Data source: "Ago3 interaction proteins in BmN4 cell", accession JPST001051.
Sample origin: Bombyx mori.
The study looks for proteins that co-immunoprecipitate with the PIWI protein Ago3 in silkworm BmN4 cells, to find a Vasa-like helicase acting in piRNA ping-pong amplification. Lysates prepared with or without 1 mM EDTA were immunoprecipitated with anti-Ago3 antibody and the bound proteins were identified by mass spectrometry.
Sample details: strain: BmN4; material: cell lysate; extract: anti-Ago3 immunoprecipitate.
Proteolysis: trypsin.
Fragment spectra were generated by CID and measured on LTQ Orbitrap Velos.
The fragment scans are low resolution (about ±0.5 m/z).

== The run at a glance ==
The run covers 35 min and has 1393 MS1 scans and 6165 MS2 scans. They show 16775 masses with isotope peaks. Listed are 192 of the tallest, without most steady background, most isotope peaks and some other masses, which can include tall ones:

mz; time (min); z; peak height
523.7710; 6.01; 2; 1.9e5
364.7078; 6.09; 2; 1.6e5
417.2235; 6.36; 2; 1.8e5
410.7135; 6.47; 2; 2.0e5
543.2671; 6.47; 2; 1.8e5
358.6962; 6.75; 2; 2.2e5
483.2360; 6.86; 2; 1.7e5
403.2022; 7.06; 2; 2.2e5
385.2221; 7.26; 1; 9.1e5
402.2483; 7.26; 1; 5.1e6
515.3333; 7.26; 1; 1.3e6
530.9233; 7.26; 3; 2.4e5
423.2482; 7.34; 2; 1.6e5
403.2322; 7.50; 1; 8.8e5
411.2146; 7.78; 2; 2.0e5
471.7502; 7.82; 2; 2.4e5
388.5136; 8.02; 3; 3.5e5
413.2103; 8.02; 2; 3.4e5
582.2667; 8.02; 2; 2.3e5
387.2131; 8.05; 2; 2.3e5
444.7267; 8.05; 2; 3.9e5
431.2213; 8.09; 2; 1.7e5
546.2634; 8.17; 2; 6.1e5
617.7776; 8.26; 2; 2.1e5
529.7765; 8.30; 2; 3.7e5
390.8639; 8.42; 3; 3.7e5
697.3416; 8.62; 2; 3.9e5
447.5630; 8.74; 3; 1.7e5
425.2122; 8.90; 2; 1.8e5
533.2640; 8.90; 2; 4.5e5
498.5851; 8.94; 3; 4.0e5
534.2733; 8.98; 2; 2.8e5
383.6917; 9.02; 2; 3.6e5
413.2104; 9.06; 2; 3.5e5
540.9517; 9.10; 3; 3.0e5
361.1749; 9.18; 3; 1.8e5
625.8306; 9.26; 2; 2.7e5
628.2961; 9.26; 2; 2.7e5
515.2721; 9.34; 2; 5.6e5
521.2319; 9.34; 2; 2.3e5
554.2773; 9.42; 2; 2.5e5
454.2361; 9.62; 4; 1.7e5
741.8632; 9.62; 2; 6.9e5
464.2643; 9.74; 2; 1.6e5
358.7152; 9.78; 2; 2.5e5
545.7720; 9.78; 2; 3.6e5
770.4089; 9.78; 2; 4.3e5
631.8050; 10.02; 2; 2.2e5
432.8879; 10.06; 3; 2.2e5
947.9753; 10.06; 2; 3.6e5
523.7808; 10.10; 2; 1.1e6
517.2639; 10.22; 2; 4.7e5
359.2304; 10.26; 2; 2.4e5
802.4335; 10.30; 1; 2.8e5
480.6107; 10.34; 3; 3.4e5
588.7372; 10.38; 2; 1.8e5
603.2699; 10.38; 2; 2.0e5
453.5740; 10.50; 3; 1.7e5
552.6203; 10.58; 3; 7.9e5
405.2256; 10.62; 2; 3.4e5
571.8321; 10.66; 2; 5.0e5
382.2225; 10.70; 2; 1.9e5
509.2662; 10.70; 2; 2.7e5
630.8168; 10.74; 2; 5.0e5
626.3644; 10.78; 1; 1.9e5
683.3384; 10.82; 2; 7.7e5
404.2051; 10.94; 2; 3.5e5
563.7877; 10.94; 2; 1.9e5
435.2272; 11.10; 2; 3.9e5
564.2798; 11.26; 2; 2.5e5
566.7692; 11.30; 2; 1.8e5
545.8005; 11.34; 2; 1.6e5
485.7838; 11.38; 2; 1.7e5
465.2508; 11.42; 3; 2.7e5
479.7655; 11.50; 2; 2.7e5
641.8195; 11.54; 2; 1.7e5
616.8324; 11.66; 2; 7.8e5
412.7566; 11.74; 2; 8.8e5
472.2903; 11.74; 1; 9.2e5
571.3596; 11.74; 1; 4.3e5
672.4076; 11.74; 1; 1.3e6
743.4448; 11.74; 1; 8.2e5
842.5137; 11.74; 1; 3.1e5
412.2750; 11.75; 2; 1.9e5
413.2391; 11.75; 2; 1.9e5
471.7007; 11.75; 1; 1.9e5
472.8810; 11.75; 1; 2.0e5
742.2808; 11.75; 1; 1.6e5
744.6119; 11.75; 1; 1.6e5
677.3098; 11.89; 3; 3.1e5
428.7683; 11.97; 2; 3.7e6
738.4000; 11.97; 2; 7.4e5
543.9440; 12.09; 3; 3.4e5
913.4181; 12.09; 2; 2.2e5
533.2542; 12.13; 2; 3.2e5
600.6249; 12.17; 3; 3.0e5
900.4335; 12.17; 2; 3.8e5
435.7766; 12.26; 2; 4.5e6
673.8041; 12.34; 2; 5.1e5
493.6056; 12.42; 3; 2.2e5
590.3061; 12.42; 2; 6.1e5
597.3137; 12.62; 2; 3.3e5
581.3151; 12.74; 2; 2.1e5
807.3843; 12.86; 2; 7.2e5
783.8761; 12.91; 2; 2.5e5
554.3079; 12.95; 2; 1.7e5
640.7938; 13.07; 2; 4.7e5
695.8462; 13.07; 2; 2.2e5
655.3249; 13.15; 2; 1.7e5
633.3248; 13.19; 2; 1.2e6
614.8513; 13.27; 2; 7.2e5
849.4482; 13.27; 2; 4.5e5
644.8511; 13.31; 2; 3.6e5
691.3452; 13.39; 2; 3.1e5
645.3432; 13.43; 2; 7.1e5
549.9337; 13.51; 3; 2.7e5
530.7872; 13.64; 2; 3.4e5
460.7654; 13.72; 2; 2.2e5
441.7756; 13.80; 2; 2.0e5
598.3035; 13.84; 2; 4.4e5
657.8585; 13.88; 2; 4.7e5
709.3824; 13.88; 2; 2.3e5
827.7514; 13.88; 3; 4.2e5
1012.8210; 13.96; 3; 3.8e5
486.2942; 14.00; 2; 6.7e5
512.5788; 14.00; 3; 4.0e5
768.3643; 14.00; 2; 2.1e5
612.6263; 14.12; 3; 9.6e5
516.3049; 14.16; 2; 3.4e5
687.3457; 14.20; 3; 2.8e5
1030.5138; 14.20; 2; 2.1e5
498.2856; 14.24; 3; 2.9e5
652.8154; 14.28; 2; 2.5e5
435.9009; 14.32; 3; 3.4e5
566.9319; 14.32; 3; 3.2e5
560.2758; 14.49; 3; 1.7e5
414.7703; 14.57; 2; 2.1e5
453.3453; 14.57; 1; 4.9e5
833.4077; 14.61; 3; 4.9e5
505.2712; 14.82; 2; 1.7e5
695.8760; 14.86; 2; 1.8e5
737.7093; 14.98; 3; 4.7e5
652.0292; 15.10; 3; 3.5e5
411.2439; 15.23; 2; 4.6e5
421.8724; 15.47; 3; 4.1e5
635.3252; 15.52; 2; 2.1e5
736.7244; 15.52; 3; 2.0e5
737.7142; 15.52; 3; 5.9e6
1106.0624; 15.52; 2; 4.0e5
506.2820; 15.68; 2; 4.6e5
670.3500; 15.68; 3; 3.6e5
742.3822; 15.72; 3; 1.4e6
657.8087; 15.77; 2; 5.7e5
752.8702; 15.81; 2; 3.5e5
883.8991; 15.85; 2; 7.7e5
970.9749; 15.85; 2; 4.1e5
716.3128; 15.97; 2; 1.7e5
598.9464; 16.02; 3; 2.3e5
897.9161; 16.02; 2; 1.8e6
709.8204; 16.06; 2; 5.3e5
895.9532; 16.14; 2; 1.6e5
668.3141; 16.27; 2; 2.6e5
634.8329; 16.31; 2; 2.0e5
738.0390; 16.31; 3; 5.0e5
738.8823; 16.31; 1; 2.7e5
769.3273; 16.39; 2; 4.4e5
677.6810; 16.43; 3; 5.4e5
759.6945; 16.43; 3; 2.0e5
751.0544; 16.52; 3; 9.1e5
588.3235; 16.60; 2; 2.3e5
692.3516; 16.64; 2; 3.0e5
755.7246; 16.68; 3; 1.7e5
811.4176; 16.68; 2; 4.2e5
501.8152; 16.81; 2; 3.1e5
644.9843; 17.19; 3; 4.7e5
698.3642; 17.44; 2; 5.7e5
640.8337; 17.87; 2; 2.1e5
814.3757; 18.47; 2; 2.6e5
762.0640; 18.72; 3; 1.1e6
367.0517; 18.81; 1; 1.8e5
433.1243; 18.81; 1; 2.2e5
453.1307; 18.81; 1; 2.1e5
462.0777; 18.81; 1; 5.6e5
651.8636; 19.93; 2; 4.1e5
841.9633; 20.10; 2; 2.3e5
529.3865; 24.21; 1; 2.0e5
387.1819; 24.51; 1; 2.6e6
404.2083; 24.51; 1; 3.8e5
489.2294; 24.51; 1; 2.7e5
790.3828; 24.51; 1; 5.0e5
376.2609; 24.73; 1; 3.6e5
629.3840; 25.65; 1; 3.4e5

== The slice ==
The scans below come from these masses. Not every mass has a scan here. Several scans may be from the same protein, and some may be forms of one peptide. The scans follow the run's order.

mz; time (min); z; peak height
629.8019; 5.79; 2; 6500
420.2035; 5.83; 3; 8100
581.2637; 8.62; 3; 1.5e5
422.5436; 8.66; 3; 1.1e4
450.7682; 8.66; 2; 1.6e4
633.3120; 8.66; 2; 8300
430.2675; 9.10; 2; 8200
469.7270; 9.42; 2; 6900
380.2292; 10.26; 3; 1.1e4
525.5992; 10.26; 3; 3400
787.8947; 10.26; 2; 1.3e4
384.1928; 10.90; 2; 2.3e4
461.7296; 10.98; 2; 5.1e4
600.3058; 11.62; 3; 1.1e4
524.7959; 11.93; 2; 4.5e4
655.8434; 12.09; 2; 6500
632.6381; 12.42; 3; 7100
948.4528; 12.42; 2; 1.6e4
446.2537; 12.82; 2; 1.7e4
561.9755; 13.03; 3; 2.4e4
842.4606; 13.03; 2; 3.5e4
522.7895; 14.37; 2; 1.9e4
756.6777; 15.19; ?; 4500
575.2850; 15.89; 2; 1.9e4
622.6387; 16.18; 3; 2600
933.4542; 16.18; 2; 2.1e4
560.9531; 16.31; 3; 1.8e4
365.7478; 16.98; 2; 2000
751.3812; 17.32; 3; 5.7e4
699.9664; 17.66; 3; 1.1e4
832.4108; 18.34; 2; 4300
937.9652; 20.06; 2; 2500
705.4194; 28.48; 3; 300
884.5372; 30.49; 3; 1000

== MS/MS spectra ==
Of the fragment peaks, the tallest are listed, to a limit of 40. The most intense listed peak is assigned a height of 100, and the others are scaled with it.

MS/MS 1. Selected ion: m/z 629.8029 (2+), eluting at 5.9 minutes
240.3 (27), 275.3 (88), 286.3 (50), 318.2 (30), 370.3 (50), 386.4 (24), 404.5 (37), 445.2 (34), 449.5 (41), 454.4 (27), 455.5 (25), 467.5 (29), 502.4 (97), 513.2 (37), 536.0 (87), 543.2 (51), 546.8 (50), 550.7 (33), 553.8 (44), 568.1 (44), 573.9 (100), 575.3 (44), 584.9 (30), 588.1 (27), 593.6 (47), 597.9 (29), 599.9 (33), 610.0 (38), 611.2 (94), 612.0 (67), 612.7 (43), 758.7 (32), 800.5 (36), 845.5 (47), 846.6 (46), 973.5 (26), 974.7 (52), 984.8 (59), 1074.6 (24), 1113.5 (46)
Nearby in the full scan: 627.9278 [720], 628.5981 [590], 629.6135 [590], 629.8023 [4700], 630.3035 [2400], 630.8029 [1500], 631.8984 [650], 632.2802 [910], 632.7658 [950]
Identified fragments: y2+ +QK 275.3, y3+ +E 404.5, y8+ 973.5, y9+ +T 1074.6, b3+ +LAT 286.3, b5+ +ES 502.4, y3-H2O+ 386.4
Plausible peptides:
- LATESSEHEQK, strong, 90%

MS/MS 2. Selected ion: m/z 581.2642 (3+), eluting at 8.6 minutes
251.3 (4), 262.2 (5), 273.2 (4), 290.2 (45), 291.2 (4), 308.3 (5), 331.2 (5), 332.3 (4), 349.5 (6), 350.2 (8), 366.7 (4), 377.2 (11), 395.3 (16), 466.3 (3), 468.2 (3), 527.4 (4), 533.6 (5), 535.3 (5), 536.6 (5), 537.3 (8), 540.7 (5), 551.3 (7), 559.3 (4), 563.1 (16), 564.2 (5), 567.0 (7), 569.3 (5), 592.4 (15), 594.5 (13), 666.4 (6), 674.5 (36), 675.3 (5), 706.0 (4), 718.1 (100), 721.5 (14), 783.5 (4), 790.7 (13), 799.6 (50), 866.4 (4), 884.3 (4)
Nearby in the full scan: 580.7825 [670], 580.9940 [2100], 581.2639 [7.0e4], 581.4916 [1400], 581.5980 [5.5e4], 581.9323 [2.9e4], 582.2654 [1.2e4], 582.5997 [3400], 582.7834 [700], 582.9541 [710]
Identified fragments: nothing assigned
Plausible peptides: no reliable match

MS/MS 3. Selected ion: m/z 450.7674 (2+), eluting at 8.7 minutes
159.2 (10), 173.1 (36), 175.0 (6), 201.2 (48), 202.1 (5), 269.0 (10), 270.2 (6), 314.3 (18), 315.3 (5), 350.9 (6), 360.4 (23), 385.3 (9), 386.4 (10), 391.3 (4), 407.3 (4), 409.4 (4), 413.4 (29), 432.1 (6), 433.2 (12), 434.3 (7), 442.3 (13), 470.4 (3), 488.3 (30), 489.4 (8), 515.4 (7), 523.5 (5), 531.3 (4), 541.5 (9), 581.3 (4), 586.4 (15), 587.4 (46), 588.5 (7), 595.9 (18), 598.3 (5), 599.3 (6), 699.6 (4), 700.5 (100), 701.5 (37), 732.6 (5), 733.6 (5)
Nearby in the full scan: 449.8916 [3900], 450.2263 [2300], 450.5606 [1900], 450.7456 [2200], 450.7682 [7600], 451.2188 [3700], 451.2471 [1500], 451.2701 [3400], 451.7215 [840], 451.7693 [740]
Identified fragments: y3+ +GQR 360.4, y4+ +Q 488.3, y5+ +V 587.4, y6+ +L 700.5, y6++ 350.9, b2+ +TV 201.2, b3+ +L 314.3, b4+ +V 413.4, b5+ +Q 541.5, b6+ +G 598.3, b5-H2O+ 523.5, b6-NH3+ 581.3, a2+ 173.1, y4+ 13C 489.4, y5+ 13C 588.5, y6+ 13C 701.5
Plausible peptides:
- TVLVQGQR, very strong, 99%

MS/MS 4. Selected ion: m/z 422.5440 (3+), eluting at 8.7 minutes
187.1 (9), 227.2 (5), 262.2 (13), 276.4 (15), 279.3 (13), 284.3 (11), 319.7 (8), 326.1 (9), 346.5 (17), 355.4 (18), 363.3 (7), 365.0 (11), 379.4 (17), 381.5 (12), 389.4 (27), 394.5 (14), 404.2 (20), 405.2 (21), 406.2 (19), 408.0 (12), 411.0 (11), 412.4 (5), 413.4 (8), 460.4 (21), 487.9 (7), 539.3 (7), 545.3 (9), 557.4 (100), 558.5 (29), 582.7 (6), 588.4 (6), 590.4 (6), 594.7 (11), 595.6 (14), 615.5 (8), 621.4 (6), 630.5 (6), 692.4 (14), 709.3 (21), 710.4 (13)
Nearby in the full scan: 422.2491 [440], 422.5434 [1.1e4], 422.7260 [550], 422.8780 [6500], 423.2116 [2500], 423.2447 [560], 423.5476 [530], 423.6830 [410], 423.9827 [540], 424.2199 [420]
Identified fragments: y2+ +EK 276.4, y3+ +L 389.4, y4+ +A 460.4, y5+ +P 557.4, y5++ 279.3, b6+ 709.3, b6++ 355.4, b7++ +P 404.2, y5-H2O+ 539.3, y5+ 13C 558.5, b6+ 13C 710.4
Plausible peptides:
- DHLDNNPALEK, very strong, 98%

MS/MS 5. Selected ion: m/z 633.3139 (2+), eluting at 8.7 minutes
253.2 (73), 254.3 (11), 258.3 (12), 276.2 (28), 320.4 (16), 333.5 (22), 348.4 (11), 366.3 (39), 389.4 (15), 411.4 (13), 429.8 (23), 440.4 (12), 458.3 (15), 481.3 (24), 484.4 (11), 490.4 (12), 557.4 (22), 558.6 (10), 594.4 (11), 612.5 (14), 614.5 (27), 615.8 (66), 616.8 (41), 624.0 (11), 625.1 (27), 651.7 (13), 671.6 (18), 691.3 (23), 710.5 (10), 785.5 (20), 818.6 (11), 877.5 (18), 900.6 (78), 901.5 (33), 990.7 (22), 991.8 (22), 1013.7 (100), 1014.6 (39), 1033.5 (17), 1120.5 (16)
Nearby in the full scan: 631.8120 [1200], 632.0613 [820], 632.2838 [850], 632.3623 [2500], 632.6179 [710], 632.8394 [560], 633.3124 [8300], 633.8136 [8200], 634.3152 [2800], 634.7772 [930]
The same neutral mass as scan 4, in a different charge state and at about the same time. Shared peaks include scan 4's y2+, y3+ and y5+.
Identified fragments: y2+ +EK 276.2, y3+ +L 389.4, y5+ +PA 557.4, y6+ +N 671.6, y7+ +N 785.5, y8+ +D 900.6, y9+ +L 1013.7, b2+ +DH 253.2, b3+ +L 366.3, b4+ +D 481.3, b8+ 877.5, b9+ +L 990.7, y2-H2O+ 258.3, b3-H2O+ 348.4, b6-H2O+ 691.3, y8+ 13C 901.5, y9+ 13C 1014.6
Plausible peptides:
- DHLDNNPALEK, very strong, 99%

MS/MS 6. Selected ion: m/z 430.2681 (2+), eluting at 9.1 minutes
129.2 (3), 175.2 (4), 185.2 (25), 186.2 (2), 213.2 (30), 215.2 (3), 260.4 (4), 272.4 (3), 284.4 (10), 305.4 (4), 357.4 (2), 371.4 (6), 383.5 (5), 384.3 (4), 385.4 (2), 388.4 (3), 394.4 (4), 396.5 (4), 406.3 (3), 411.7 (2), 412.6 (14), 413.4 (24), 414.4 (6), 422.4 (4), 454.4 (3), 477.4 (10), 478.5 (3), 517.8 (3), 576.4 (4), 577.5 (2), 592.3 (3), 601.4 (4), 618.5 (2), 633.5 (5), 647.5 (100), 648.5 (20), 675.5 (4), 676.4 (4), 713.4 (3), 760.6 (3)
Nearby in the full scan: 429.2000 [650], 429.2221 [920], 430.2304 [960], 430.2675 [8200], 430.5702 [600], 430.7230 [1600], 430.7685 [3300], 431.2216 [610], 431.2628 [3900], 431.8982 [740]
Identified fragments: y3+ +GTK 305.4, y4+ +T 406.3, y5+ +A 477.4, y6+ +V 576.4, y7+ +A 647.5, y8+ +I 760.6, b2+ +VI 213.2, b3+ +A 284.4, b4+ +V 383.5, b5+ +A 454.4, b8+ +TGT 713.4, y1-H2O+ 129.2, y4-H2O+ 388.4, a2+ 185.2, y5+ 13C 478.5, y7+ 13C 648.5
Plausible peptides:
- VIAVATGTK, very strong, 99%

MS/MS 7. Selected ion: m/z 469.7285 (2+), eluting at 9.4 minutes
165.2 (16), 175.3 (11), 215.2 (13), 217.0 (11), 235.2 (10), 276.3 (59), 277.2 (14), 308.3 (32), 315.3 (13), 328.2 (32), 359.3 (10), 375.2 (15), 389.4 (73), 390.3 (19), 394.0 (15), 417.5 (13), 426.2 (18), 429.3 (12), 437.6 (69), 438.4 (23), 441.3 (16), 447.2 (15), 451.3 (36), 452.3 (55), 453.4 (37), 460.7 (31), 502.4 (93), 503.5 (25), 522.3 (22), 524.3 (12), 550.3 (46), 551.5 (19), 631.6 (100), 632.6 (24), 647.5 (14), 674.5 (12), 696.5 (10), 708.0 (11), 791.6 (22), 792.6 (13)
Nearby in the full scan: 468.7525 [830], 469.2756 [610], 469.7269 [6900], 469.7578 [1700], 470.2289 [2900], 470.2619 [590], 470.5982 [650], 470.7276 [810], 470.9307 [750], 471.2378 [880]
Identified fragments: y1+ +R 175.3, y2+ +T 276.3, y3+ +I 389.4, y4+ +I 502.4, y5+ +E 631.6, y6+ +C[Carbamidomethyl] 791.6, b2+ +M[Oxidation]C[Carbamidomethyl] 308.3, b4+ +EI 550.3, a4+ 522.3, p-H2O++ 460.7, y3+ 13C 390.3, y4+ 13C 503.5, b4+ 13C 551.5, y5+ 13C 632.6, y6+ 13C 792.6
Plausible peptides:
- M[Oxidation]C[Carbamidomethyl]EIITR, very strong, 99%

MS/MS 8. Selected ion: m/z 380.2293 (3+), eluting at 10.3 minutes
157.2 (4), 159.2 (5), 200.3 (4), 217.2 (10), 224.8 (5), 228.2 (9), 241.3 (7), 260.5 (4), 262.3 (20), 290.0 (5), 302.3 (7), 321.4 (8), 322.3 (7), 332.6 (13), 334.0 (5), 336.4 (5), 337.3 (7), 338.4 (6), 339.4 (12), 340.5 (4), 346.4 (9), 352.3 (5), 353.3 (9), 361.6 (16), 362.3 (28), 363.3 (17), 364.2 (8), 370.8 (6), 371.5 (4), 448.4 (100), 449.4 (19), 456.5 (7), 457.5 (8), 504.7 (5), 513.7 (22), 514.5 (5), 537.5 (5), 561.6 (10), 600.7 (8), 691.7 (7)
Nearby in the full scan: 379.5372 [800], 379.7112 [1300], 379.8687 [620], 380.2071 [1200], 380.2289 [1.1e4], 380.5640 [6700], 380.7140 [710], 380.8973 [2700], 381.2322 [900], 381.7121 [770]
Identified fragments: y2+ +SR 262.3, y3+ +V 361.6, y4+ +S 448.4, y5+ +I 561.6, y8++ +RPP 456.5, y9++ +N 513.7, b2+ +IN 228.2, b5++ +RPP 290.0, b6+ +I 691.7, b6++ 346.4, y1-H2O+ 157.2, a2+ 200.3, y4+ 13C 449.4
Plausible peptides:
- INRPPISVSR, very strong, 99%

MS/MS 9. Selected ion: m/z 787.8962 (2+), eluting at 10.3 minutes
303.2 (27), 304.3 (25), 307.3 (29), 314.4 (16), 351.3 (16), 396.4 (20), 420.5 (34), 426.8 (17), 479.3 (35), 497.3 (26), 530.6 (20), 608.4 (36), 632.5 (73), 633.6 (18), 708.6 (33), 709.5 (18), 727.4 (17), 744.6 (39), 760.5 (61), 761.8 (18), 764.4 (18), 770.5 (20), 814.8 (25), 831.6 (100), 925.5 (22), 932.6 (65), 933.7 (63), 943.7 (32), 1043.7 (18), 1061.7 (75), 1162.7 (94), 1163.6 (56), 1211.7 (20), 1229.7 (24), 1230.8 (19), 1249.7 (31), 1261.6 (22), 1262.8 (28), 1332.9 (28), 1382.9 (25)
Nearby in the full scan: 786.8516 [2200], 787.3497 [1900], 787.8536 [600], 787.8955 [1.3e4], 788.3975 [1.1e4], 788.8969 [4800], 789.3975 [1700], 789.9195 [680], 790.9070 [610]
Identified fragments: y2+ +ER 304.3, y5+ +SQI 632.5, y6+ +Q 760.5, y7+ +A 831.6, y8+ +T 932.6, y9+ +E 1061.7, y10+ +T 1162.7, y12+ +AV 1332.9, b3+ +QNA 314.4, b7+ 744.6, b9+ +AQ 943.7, y9-H2O+ 1043.7, b4-NH3+ 396.4, b5-NH3+ 497.3, b7-NH3+ 727.4, b9-H2O+ 925.5, y5+ 13C 633.6, y10+ 13C 1163.6
Plausible peptides:
- QNAVTETAQSQIER, very strong, 99%

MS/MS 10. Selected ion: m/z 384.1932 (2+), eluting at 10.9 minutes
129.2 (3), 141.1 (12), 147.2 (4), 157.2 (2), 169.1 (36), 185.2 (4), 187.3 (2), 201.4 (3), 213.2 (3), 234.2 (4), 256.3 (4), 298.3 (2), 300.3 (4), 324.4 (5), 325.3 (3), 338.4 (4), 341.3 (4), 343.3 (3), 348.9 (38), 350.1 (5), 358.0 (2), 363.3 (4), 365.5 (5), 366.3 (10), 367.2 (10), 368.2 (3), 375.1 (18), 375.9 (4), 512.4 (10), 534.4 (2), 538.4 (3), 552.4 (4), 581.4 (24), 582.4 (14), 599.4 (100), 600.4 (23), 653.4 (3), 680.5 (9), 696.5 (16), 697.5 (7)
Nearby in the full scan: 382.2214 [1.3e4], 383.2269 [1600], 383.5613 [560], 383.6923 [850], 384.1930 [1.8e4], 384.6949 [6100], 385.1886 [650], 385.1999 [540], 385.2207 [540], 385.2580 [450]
Identified fragments: y1+ +K 147.2, y2+ +S 234.2, y4+ +MF 512.4, y5+ +S 599.4, y5++ 300.3, y6+ +P 696.5, y6++ 348.9, b2+ +AP 169.1, b3+ +S 256.3, b5+ +MF 534.4, y1-H2O+ 129.2, y3-H2O+ 363.3, y5-H2O+ 581.4, a2+ 141.1, p-H2O++ 375.1, y5+ 13C 600.4, y6+ 13C 697.5
Plausible peptides:
- APSMFSK, strong, 95%

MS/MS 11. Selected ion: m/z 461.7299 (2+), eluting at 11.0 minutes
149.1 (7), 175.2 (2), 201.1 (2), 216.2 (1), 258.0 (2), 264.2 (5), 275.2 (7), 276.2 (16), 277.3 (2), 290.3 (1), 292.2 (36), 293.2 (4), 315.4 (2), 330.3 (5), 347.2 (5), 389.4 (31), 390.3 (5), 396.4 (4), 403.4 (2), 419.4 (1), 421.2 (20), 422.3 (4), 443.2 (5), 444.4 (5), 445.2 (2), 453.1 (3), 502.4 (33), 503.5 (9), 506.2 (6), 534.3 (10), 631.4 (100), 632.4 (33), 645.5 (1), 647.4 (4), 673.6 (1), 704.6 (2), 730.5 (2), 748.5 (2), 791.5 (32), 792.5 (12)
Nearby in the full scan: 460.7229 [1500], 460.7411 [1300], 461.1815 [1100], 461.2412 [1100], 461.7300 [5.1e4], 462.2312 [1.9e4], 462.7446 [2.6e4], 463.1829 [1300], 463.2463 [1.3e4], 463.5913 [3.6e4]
Relative to scan 7, the neutral mass is about 16.00 Da lighter. The peaks in common include that scan's y1+, y2+, y3+, y4+, y5+ and y6+. Moved by the same mass: that scan's b2+ to 292.2, b4+ to 534.3.
Identified fragments: y1+ +R 175.2, y2+ +T 276.2, y3+ +I 389.4, y4+ +I 502.4, y5+ +E 631.4, y6+ +C[Carbamidomethyl] 791.5, y6++ 396.4, b2+ +MC[Carbamidomethyl] 292.2, b3+ +E 421.2, b4+ +I 534.3, b5+ +I 647.4, b6+ +T 748.5, a2+ 264.2, a4+ 506.2, p-H2O++ 453.1, y3+ 13C 390.3, b3+ 13C 422.3, y4+ 13C 503.5, y5+ 13C 632.4, y6+ 13C 792.5
Plausible peptides:
- MC[Carbamidomethyl]EIITR, very strong, 99%

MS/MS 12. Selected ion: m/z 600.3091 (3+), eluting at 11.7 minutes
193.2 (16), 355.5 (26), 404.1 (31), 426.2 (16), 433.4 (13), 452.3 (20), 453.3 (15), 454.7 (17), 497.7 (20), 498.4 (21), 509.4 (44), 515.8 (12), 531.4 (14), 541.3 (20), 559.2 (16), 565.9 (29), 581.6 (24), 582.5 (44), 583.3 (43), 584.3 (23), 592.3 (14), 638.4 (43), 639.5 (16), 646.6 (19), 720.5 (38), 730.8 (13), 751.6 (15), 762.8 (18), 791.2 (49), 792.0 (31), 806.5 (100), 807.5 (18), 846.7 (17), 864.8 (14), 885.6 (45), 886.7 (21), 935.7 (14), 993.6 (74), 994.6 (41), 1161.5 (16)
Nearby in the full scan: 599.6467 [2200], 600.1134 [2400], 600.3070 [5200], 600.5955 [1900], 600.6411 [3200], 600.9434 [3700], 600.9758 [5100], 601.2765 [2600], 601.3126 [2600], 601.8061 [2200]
Identified fragments: y4+ 452.3, y5+ +G 509.4, y6+ +E 638.4, y7++ +A 355.5, y8+ +P 806.5, y8++ 404.1, y11++ +DIE 582.5, y14++ +PEA 730.8, b7+ 751.6, b9+ +IE 993.6, b9++ 497.7, b11++ +PA 581.6, y6+ 13C 639.5, y8+ 13C 807.5, b9+ 13C 994.6
Plausible peptides:
- KPIPEADIEPAEGGGYR, very strong, 99%

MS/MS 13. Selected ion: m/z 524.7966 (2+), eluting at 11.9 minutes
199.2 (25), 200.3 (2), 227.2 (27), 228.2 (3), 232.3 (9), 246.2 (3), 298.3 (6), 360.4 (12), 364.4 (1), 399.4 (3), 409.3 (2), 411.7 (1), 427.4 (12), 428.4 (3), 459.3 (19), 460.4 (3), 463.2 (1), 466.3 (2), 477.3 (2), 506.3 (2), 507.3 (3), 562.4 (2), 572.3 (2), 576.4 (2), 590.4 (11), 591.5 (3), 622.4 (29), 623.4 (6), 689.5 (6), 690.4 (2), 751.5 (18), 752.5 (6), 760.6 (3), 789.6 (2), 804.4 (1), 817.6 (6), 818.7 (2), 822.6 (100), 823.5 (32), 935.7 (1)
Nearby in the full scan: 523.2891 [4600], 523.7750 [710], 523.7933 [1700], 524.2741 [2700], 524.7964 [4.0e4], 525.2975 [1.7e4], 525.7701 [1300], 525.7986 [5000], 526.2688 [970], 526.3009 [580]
Identified fragments: y2+ +GR 232.3, y3+ +Q 360.4, y4+ +V 459.3, y5+ +Y 622.4, y6+ +E 751.5, y7+ +A 822.6, b2+ +LI 227.2, b3+ +A 298.3, b4+ +E 427.4, b5+ +Y 590.4, b6+ +V 689.5, b7+ +Q 817.6, b4-H2O+ 409.3, b5-H2O+ 572.3, a2+ 199.2, a4+ 399.4, a5+ 562.4, b4+ 13C 428.4, y4+ 13C 460.4, b5+ 13C 591.5, y5+ 13C 623.4, b6+ 13C 690.4, y6+ 13C 752.5, b7+ 13C 818.7, y7+ 13C 823.5
Plausible peptides:
- LIAEYVQGR, very strong, 99%

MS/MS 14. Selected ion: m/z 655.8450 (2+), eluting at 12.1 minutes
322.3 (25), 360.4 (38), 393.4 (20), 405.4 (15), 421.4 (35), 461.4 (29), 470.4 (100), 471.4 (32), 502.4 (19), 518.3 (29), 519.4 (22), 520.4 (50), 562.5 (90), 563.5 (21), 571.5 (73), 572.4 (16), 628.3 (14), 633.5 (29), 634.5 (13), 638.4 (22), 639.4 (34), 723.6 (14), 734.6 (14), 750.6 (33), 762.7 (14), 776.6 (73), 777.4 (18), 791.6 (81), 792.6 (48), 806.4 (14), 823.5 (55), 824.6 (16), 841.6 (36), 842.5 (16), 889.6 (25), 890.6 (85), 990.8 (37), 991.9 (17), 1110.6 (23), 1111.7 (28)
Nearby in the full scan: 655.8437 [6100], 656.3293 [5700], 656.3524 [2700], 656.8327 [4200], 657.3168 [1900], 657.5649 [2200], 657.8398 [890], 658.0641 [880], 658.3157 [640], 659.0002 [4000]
Identified fragments: y4+ 470.4, y5+ +T 571.5, y6+ +Y 734.6, y7+ +G 791.6, y8+ +V 890.6, y10+ +GY 1110.6, b4+ 421.4, b5+ +V 520.4, b8+ +GYT 841.6, b5-H2O+ 502.4, b8-H2O+ 823.5, a4+ 393.4, y4+ 13C 471.4, y5+ 13C 572.4, y7+ 13C 792.6, b8-H2O+ 13C 824.6, b8+ 13C 842.5
Plausible peptides:
- TVGYVGYTPPTR, very strong, 99%

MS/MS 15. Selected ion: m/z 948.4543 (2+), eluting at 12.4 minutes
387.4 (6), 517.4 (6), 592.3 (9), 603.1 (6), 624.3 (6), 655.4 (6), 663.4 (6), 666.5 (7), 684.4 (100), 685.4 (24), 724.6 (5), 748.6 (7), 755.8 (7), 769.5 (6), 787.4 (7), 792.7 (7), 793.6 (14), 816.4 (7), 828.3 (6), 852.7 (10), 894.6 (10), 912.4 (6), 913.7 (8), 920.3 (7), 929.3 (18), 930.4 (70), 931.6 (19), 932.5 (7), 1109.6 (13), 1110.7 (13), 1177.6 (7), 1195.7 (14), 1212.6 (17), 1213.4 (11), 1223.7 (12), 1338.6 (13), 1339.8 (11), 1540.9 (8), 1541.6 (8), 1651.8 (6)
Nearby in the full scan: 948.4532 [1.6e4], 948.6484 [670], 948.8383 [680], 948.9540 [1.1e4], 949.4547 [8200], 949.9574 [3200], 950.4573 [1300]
Identified fragments: y3+ +VLR 387.4, y6+ +PAE 684.4, y8+ +PA 852.7, y10+ +C[Carbamidomethyl]P 1109.6, y11+ +N 1223.7, y12+ +D 1338.6, y14+ +SD 1540.9, b7+ 787.4, b11+ 1212.6, y6-H2O+ 666.5, y15-NH3+ 1651.8, b6-H2O+ 655.4, b7-H2O+ 769.5, b8-H2O+ 929.3, b8-NH3+ 930.4, b11-NH3+ 1195.7, y6+ 13C 685.4, b11+ 13C 1213.4, y12+ 13C 1339.8
Plausible peptides:
- QVQSDDNC[Carbamidomethyl]PPAPAEVLR, very strong, 99%

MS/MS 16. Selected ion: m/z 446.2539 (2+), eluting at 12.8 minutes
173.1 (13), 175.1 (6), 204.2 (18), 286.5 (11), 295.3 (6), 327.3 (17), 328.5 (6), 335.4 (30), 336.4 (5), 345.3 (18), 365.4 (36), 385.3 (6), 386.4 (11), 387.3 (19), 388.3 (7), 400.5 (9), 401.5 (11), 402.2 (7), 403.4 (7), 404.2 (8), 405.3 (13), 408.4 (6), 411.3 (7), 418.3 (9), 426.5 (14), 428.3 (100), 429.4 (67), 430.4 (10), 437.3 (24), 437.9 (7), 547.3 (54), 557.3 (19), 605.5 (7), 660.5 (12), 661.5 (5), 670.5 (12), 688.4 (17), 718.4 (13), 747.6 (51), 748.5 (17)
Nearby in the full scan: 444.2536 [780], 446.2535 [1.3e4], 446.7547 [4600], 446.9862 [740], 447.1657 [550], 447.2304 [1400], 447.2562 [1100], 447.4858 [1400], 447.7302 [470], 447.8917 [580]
Identified fragments: y3+ +MGK 335.4, y5+ +VL 547.3, y6+ +I 660.5, y7+ +S 747.6, b4+ 345.3, b6+ +VL 557.3, b7+ +M 688.4, y7-H2O++ 365.4, b4-H2O+ 327.3, b7-H2O+ 670.5, y2+ or a3+ 204.2, p-H2O++ 437.3, y6+ 13C 661.5, y7+ 13C 748.5
Plausible peptides:
- GSSIVLMGK, very strong, 99%

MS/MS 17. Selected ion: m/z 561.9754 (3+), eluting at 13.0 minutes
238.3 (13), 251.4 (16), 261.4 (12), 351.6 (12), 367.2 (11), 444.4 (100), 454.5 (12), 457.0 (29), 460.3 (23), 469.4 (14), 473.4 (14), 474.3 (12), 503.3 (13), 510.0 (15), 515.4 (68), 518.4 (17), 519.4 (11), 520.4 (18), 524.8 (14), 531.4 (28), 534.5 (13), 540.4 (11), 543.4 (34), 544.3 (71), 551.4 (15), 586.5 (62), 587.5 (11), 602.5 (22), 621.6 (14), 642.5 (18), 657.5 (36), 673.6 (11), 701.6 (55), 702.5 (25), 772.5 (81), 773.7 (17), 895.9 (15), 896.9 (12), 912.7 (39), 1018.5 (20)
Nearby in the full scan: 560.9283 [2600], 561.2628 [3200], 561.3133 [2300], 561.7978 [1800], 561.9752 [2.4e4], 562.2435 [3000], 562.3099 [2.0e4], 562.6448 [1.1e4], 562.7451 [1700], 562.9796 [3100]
Identified fragments: y4+ 444.4, y5+ +A 515.4, y6+ +A 586.5, y7+ +A 657.5, y10+ +PSA 912.7, y10++ 457.0, b5+ 460.3, b6+ +A 531.4, b7+ +A 602.5, b8+ +V 701.6, b9+ +A 772.5, y6+ 13C 587.5, b8+ 13C 702.5, b9+ 13C 773.7
Plausible peptides:
- FAAVAAAVAPSAAAAPAEK, very strong, 99%

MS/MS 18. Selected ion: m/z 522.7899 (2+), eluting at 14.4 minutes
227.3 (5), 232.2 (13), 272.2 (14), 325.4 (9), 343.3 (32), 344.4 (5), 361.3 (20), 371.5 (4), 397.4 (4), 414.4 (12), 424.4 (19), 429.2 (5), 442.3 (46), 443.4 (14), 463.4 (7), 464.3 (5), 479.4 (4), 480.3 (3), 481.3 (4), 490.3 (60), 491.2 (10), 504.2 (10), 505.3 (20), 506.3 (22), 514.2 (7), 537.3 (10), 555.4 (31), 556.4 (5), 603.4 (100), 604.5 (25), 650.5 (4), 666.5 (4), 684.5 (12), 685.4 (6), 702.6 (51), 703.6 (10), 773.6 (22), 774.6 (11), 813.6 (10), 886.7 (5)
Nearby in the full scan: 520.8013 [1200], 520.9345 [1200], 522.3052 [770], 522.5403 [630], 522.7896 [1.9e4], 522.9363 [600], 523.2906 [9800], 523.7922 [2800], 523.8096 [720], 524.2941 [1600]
Identified fragments: y2+ +GR 232.2, y3+ +E 361.3, y4+ +E 490.3, y5+ +L 603.4, y6+ +V 702.6, y7+ +A 773.6, y8+ +L 886.7, y9++ +A 479.4, b3+ +SAL 272.2, b4+ +A 343.3, b5+ +V 442.3, b6+ +L 555.4, b7+ +E 684.5, b8+ +E 813.6, b4-H2O+ 325.4, b5-H2O+ 424.4, b6-H2O+ 537.3, b7-H2O+ 666.5, a5+ 414.4, b5+ 13C 443.4, y4+ 13C 491.2, b6+ 13C 556.4, y5+ 13C 604.5, y6+ 13C 703.6, y7+ 13C 774.6
Plausible peptides:
- SALAVLEEGR, very strong, 99%

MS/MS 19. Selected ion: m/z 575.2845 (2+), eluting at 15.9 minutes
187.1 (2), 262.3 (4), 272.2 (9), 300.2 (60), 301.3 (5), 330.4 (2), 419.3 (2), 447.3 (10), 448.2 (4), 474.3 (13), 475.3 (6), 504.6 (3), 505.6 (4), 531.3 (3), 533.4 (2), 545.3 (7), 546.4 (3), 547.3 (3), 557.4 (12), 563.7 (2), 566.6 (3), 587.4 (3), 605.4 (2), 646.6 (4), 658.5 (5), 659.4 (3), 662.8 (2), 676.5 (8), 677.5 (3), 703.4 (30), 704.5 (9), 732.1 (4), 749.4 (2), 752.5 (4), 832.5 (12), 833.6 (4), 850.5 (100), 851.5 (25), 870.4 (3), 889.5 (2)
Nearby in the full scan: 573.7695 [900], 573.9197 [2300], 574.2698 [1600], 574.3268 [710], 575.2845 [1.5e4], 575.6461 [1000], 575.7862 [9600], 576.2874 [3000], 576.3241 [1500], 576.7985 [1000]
Identified fragments: y2+ +DK 262.3, y4+ +PD 474.3, y5+ +A 545.3, y7+ +GT 703.4, y8+ +F 850.5, b2+ +LW 300.2, b3+ +F 447.3, b5+ +GT 605.4, b6+ +A 676.5, y8-H2O+ 832.5, b5-H2O+ 587.4, b6-H2O+ 658.5, b8-H2O+ 870.4, a2+ 272.2, a3+ 419.3, y5+ 13C 546.4, b6-H2O+ 13C 659.4, b6+ 13C 677.5, y7+ 13C 704.5, y8-H2O+ 13C 833.6, y8+ 13C 851.5
Plausible peptides:
- LWFGTAPDDK, very strong, 99%

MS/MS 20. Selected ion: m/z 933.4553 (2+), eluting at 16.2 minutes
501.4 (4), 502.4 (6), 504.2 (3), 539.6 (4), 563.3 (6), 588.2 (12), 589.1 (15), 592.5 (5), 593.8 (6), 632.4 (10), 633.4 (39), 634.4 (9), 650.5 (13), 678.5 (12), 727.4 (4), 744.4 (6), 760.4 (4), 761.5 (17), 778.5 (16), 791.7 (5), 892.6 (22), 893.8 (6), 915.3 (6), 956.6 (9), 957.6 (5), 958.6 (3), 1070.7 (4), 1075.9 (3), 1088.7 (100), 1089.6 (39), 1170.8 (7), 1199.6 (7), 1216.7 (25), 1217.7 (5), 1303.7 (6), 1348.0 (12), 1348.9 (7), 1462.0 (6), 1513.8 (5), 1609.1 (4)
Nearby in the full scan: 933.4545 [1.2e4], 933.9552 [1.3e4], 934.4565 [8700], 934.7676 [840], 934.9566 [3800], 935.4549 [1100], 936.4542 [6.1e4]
Identified fragments: y5+ 563.3, y6+ +D 678.5, y8+ +TL 892.6, y10+ +PV 1088.7, y11+ +Q 1216.7, y12+ +M 1348.0, y13+ +N 1462.0, y14+ +F 1609.1, b5+ 650.5, b6+ +Q 778.5, b11+ 1303.7, y10-H2O+ 1070.7, b4-H2O+ 501.4, b4-NH3+ 502.4, b5-H2O+ 632.4, b5-NH3+ 633.4, b6-H2O+ 760.4, b6-NH3+ 761.5, b8-H2O+ 956.6, b10-H2O+ 1170.8, b13-H2O+ 1513.8, b5-NH3+ 13C 634.4, y8+ 13C 893.8, y10+ 13C 1089.6, y11+ 13C 1217.7, y12+ 13C 1348.9
Plausible peptides:
- QEFNMQPVTLDLDTSK, very strong, 99%

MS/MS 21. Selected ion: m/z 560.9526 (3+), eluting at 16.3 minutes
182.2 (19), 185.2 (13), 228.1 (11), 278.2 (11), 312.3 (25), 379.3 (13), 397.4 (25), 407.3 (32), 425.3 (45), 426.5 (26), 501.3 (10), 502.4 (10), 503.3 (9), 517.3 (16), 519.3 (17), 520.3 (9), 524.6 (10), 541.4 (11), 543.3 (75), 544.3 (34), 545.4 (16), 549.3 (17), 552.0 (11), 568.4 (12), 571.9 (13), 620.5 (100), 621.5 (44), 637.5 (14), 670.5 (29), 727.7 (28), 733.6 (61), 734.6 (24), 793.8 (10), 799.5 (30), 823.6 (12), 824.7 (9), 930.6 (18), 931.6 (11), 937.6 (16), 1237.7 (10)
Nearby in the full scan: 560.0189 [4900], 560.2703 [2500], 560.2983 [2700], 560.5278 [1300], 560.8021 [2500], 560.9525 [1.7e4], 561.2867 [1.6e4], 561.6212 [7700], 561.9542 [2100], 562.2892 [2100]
Identified fragments: y2+ +HR 312.3, y4++ +EN 278.2, y5+ +D 670.5, y6+ +E 799.5, y7+ +M 930.6, y9++ +VL 571.9, y10++ +P 620.5, y12++ +TL 727.7, b4-NH3+ 425.3, b7-H2O+ 733.6, b7-H2O+ 13C 734.6, y7+ 13C 931.6
Plausible peptides:
- QVTLPVLMEDENHR, very strong, 99%

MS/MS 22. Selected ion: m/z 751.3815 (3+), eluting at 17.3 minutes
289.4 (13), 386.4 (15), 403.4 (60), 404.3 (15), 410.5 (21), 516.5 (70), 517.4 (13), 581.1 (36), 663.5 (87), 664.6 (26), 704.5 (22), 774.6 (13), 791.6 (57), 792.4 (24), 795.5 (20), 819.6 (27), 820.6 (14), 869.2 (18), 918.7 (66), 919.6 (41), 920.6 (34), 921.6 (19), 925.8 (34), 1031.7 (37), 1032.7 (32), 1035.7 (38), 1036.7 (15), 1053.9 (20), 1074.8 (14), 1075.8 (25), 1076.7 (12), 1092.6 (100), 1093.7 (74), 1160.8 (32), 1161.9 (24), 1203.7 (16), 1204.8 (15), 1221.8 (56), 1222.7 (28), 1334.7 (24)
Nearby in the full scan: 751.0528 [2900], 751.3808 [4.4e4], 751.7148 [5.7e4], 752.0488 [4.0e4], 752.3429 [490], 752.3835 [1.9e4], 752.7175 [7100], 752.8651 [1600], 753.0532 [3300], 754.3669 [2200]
Identified fragments: nothing assigned
Plausible peptides: none found

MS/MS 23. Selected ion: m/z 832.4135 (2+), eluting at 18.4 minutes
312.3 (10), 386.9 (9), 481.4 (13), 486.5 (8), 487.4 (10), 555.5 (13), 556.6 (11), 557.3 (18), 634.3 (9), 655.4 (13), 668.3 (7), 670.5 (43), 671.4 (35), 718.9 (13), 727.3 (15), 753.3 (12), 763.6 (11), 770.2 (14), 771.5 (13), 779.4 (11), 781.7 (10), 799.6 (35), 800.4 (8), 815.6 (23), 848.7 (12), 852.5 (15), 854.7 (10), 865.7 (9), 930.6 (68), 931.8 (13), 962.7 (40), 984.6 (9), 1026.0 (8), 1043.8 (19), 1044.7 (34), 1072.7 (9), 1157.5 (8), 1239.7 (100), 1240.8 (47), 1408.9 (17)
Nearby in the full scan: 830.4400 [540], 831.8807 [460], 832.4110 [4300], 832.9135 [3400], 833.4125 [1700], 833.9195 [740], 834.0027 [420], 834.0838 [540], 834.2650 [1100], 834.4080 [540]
Compared with scan 21, this peptide measures about 17.02 Da lighter. The peaks in common include that scan's y5+, y6+ and y7+.
Identified fragments: y4+ 555.5, y5+ +D 670.5, y6+ +E 799.6, y7+ +M 930.6, y8+ +L 1043.8, y10+ +PV 1239.7, b8+ 865.7, y11-H2O++ 668.3, b8-NH3+ 848.7, y2+ or b3+ 312.3, y6+ 13C 800.4, y7+ 13C 931.8, y10+ 13C 1240.8
Plausible peptides:
- [Gln->pyro-Glu]-QVTLPVLMEDENHR, very strong, 99%

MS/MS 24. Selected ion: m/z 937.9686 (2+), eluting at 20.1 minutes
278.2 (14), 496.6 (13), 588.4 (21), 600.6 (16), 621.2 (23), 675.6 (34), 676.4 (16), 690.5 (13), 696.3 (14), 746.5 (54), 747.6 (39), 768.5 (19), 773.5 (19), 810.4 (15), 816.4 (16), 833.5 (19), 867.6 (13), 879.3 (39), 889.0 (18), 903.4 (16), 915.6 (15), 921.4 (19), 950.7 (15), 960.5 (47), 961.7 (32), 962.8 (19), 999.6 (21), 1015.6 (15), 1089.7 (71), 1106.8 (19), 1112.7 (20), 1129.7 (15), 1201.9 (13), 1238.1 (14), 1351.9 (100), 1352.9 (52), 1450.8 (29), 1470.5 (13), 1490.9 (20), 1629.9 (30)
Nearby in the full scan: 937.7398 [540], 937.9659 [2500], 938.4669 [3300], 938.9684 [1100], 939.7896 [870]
Identified fragments: y6+ 588.4, y7+ +S 675.6, y8+ +A 746.5, y10+ +TI 960.5, y11+ +E 1089.7, y13+ +DF 1351.9, y14+ +V 1450.8, b3+ +GYG 278.2, b8+ 915.6, b10+ +TI 1129.7, b16+ 1629.9, b6-H2O+ 621.2, b7-H2O+ 768.5, y7+ 13C 676.4, y10+ 13C 961.7, y13+ 13C 1352.9
Plausible peptides:
- GYGFVDFETIASAEAAVK, very strong, 99%

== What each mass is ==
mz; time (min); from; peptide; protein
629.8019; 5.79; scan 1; LATESSEHEQK; Constitutive coactivator of PPAR-gamma-like protein 1 (A0A8R2DP16)
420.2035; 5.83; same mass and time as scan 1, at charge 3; LATESSEHEQK; Constitutive coactivator of PPAR-gamma-like protein 1 (A0A8R2DP16)
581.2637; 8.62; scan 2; unlabelled; -
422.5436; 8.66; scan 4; DHLDNNPALEK; RpP0
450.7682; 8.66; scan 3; TVLVQGQR; RpL18
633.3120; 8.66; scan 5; DHLDNNPALEK; RpP0
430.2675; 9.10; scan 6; VIAVATGTK; ADAR
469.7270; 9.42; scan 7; M[Oxidation]C[Carbamidomethyl]EIITR; Small ribosomal subunit protein eS1 (Q64FN2)
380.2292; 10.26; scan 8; INRPPISVSR; RpL18
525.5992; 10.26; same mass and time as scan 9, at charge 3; QNAVTETAQSQIER; ADAR
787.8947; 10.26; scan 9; QNAVTETAQSQIER; ADAR
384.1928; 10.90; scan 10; APSMFSK; Small ribosomal subunit protein eS1 (Q64FN2)
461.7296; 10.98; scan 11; MC[Carbamidomethyl]EIITR; Small ribosomal subunit protein eS1 (Q64FN2)
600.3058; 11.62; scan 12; KPIPEADIEPAEGGGYR; ADAR
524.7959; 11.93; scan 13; LIAEYVQGR; Small ribosomal subunit protein eS1 (Q64FN2)
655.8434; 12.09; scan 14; TVGYVGYTPPTR; Constitutive coactivator of PPAR-gamma-like protein 1 (A0A8R2DP16)
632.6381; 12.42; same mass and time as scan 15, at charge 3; QVQSDDNC[Carbamidomethyl]PPAPAEVLR; Constitutive coactivator of PPAR-gamma-like protein 1 (A0A8R2DP16)
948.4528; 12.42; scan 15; QVQSDDNC[Carbamidomethyl]PPAPAEVLR; Constitutive coactivator of PPAR-gamma-like protein 1 (A0A8R2DP16)
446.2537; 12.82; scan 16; GSSIVLMGK; RpP0
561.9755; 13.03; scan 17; FAAVAAAVAPSAAAAPAEK; RpP0
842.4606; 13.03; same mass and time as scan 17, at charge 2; FAAVAAAVAPSAAAAPAEK; RpP0
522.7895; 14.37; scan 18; SALAVLEEGR; ADAR
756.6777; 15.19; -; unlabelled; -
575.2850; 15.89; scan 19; LWFGTAPDDK; Constitutive coactivator of PPAR-gamma-like protein 1 (A0A8R2DP16)
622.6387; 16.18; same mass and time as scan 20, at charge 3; QEFNMQPVTLDLDTSK; Constitutive coactivator of PPAR-gamma-like protein 1 (A0A8R2DP16)
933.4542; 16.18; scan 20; QEFNMQPVTLDLDTSK; Constitutive coactivator of PPAR-gamma-like protein 1 (A0A8R2DP16)
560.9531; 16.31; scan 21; QVTLPVLMEDENHR; Constitutive coactivator of PPAR-gamma-like protein 1 (A0A8R2DP16)
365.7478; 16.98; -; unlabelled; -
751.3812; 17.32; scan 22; unlabelled; -
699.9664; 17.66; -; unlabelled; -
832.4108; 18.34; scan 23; [Gln->pyro-Glu]-QVTLPVLMEDENHR; Constitutive coactivator of PPAR-gamma-like protein 1 (A0A8R2DP16)
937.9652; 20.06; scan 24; GYGFVDFETIASAEAAVK; Protein alan shepard (A0A8R2DN29)
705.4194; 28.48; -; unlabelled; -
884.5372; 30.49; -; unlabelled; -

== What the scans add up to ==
- Scans 1, 14, 15, 19, 20, 21 and 23: 6 peptides of Constitutive coactivator of PPAR-gamma-like protein 1 (A0A8R2DP16). These scans cover residues 327-353, 425-441, 464-477, 559-568 and 792-803 of its 941 residues.
- Scans 3 and 8: 2 peptides of Large ribosomal subunit protein eL18 (RpL18, Q5UAS1). These scans cover residues 56-65 and 136-143 of its 183 residues.
- Scans 4, 5, 16 and 17: 3 peptides of 60S acidic ribosomal protein P0 (RpP0, Q5UAU1). These scans cover residues 49-57, 67-77 and 275-293 of its 316 residues.
- Scans 6, 9, 12 and 18: 4 peptides of Adenosine deaminase acting on RNA variant A (ADAR, A0A6H1NPS1). These scans cover residues 192-205, 291-300, 361-369 and 415-431 of its 717 residues.
- Scans 7, 10, 11 and 13: 3 peptides of Small ribosomal subunit protein eS1 (Q64FN2). These scans cover residues 35-41, 89-97 and 171-177 of its 263 residues.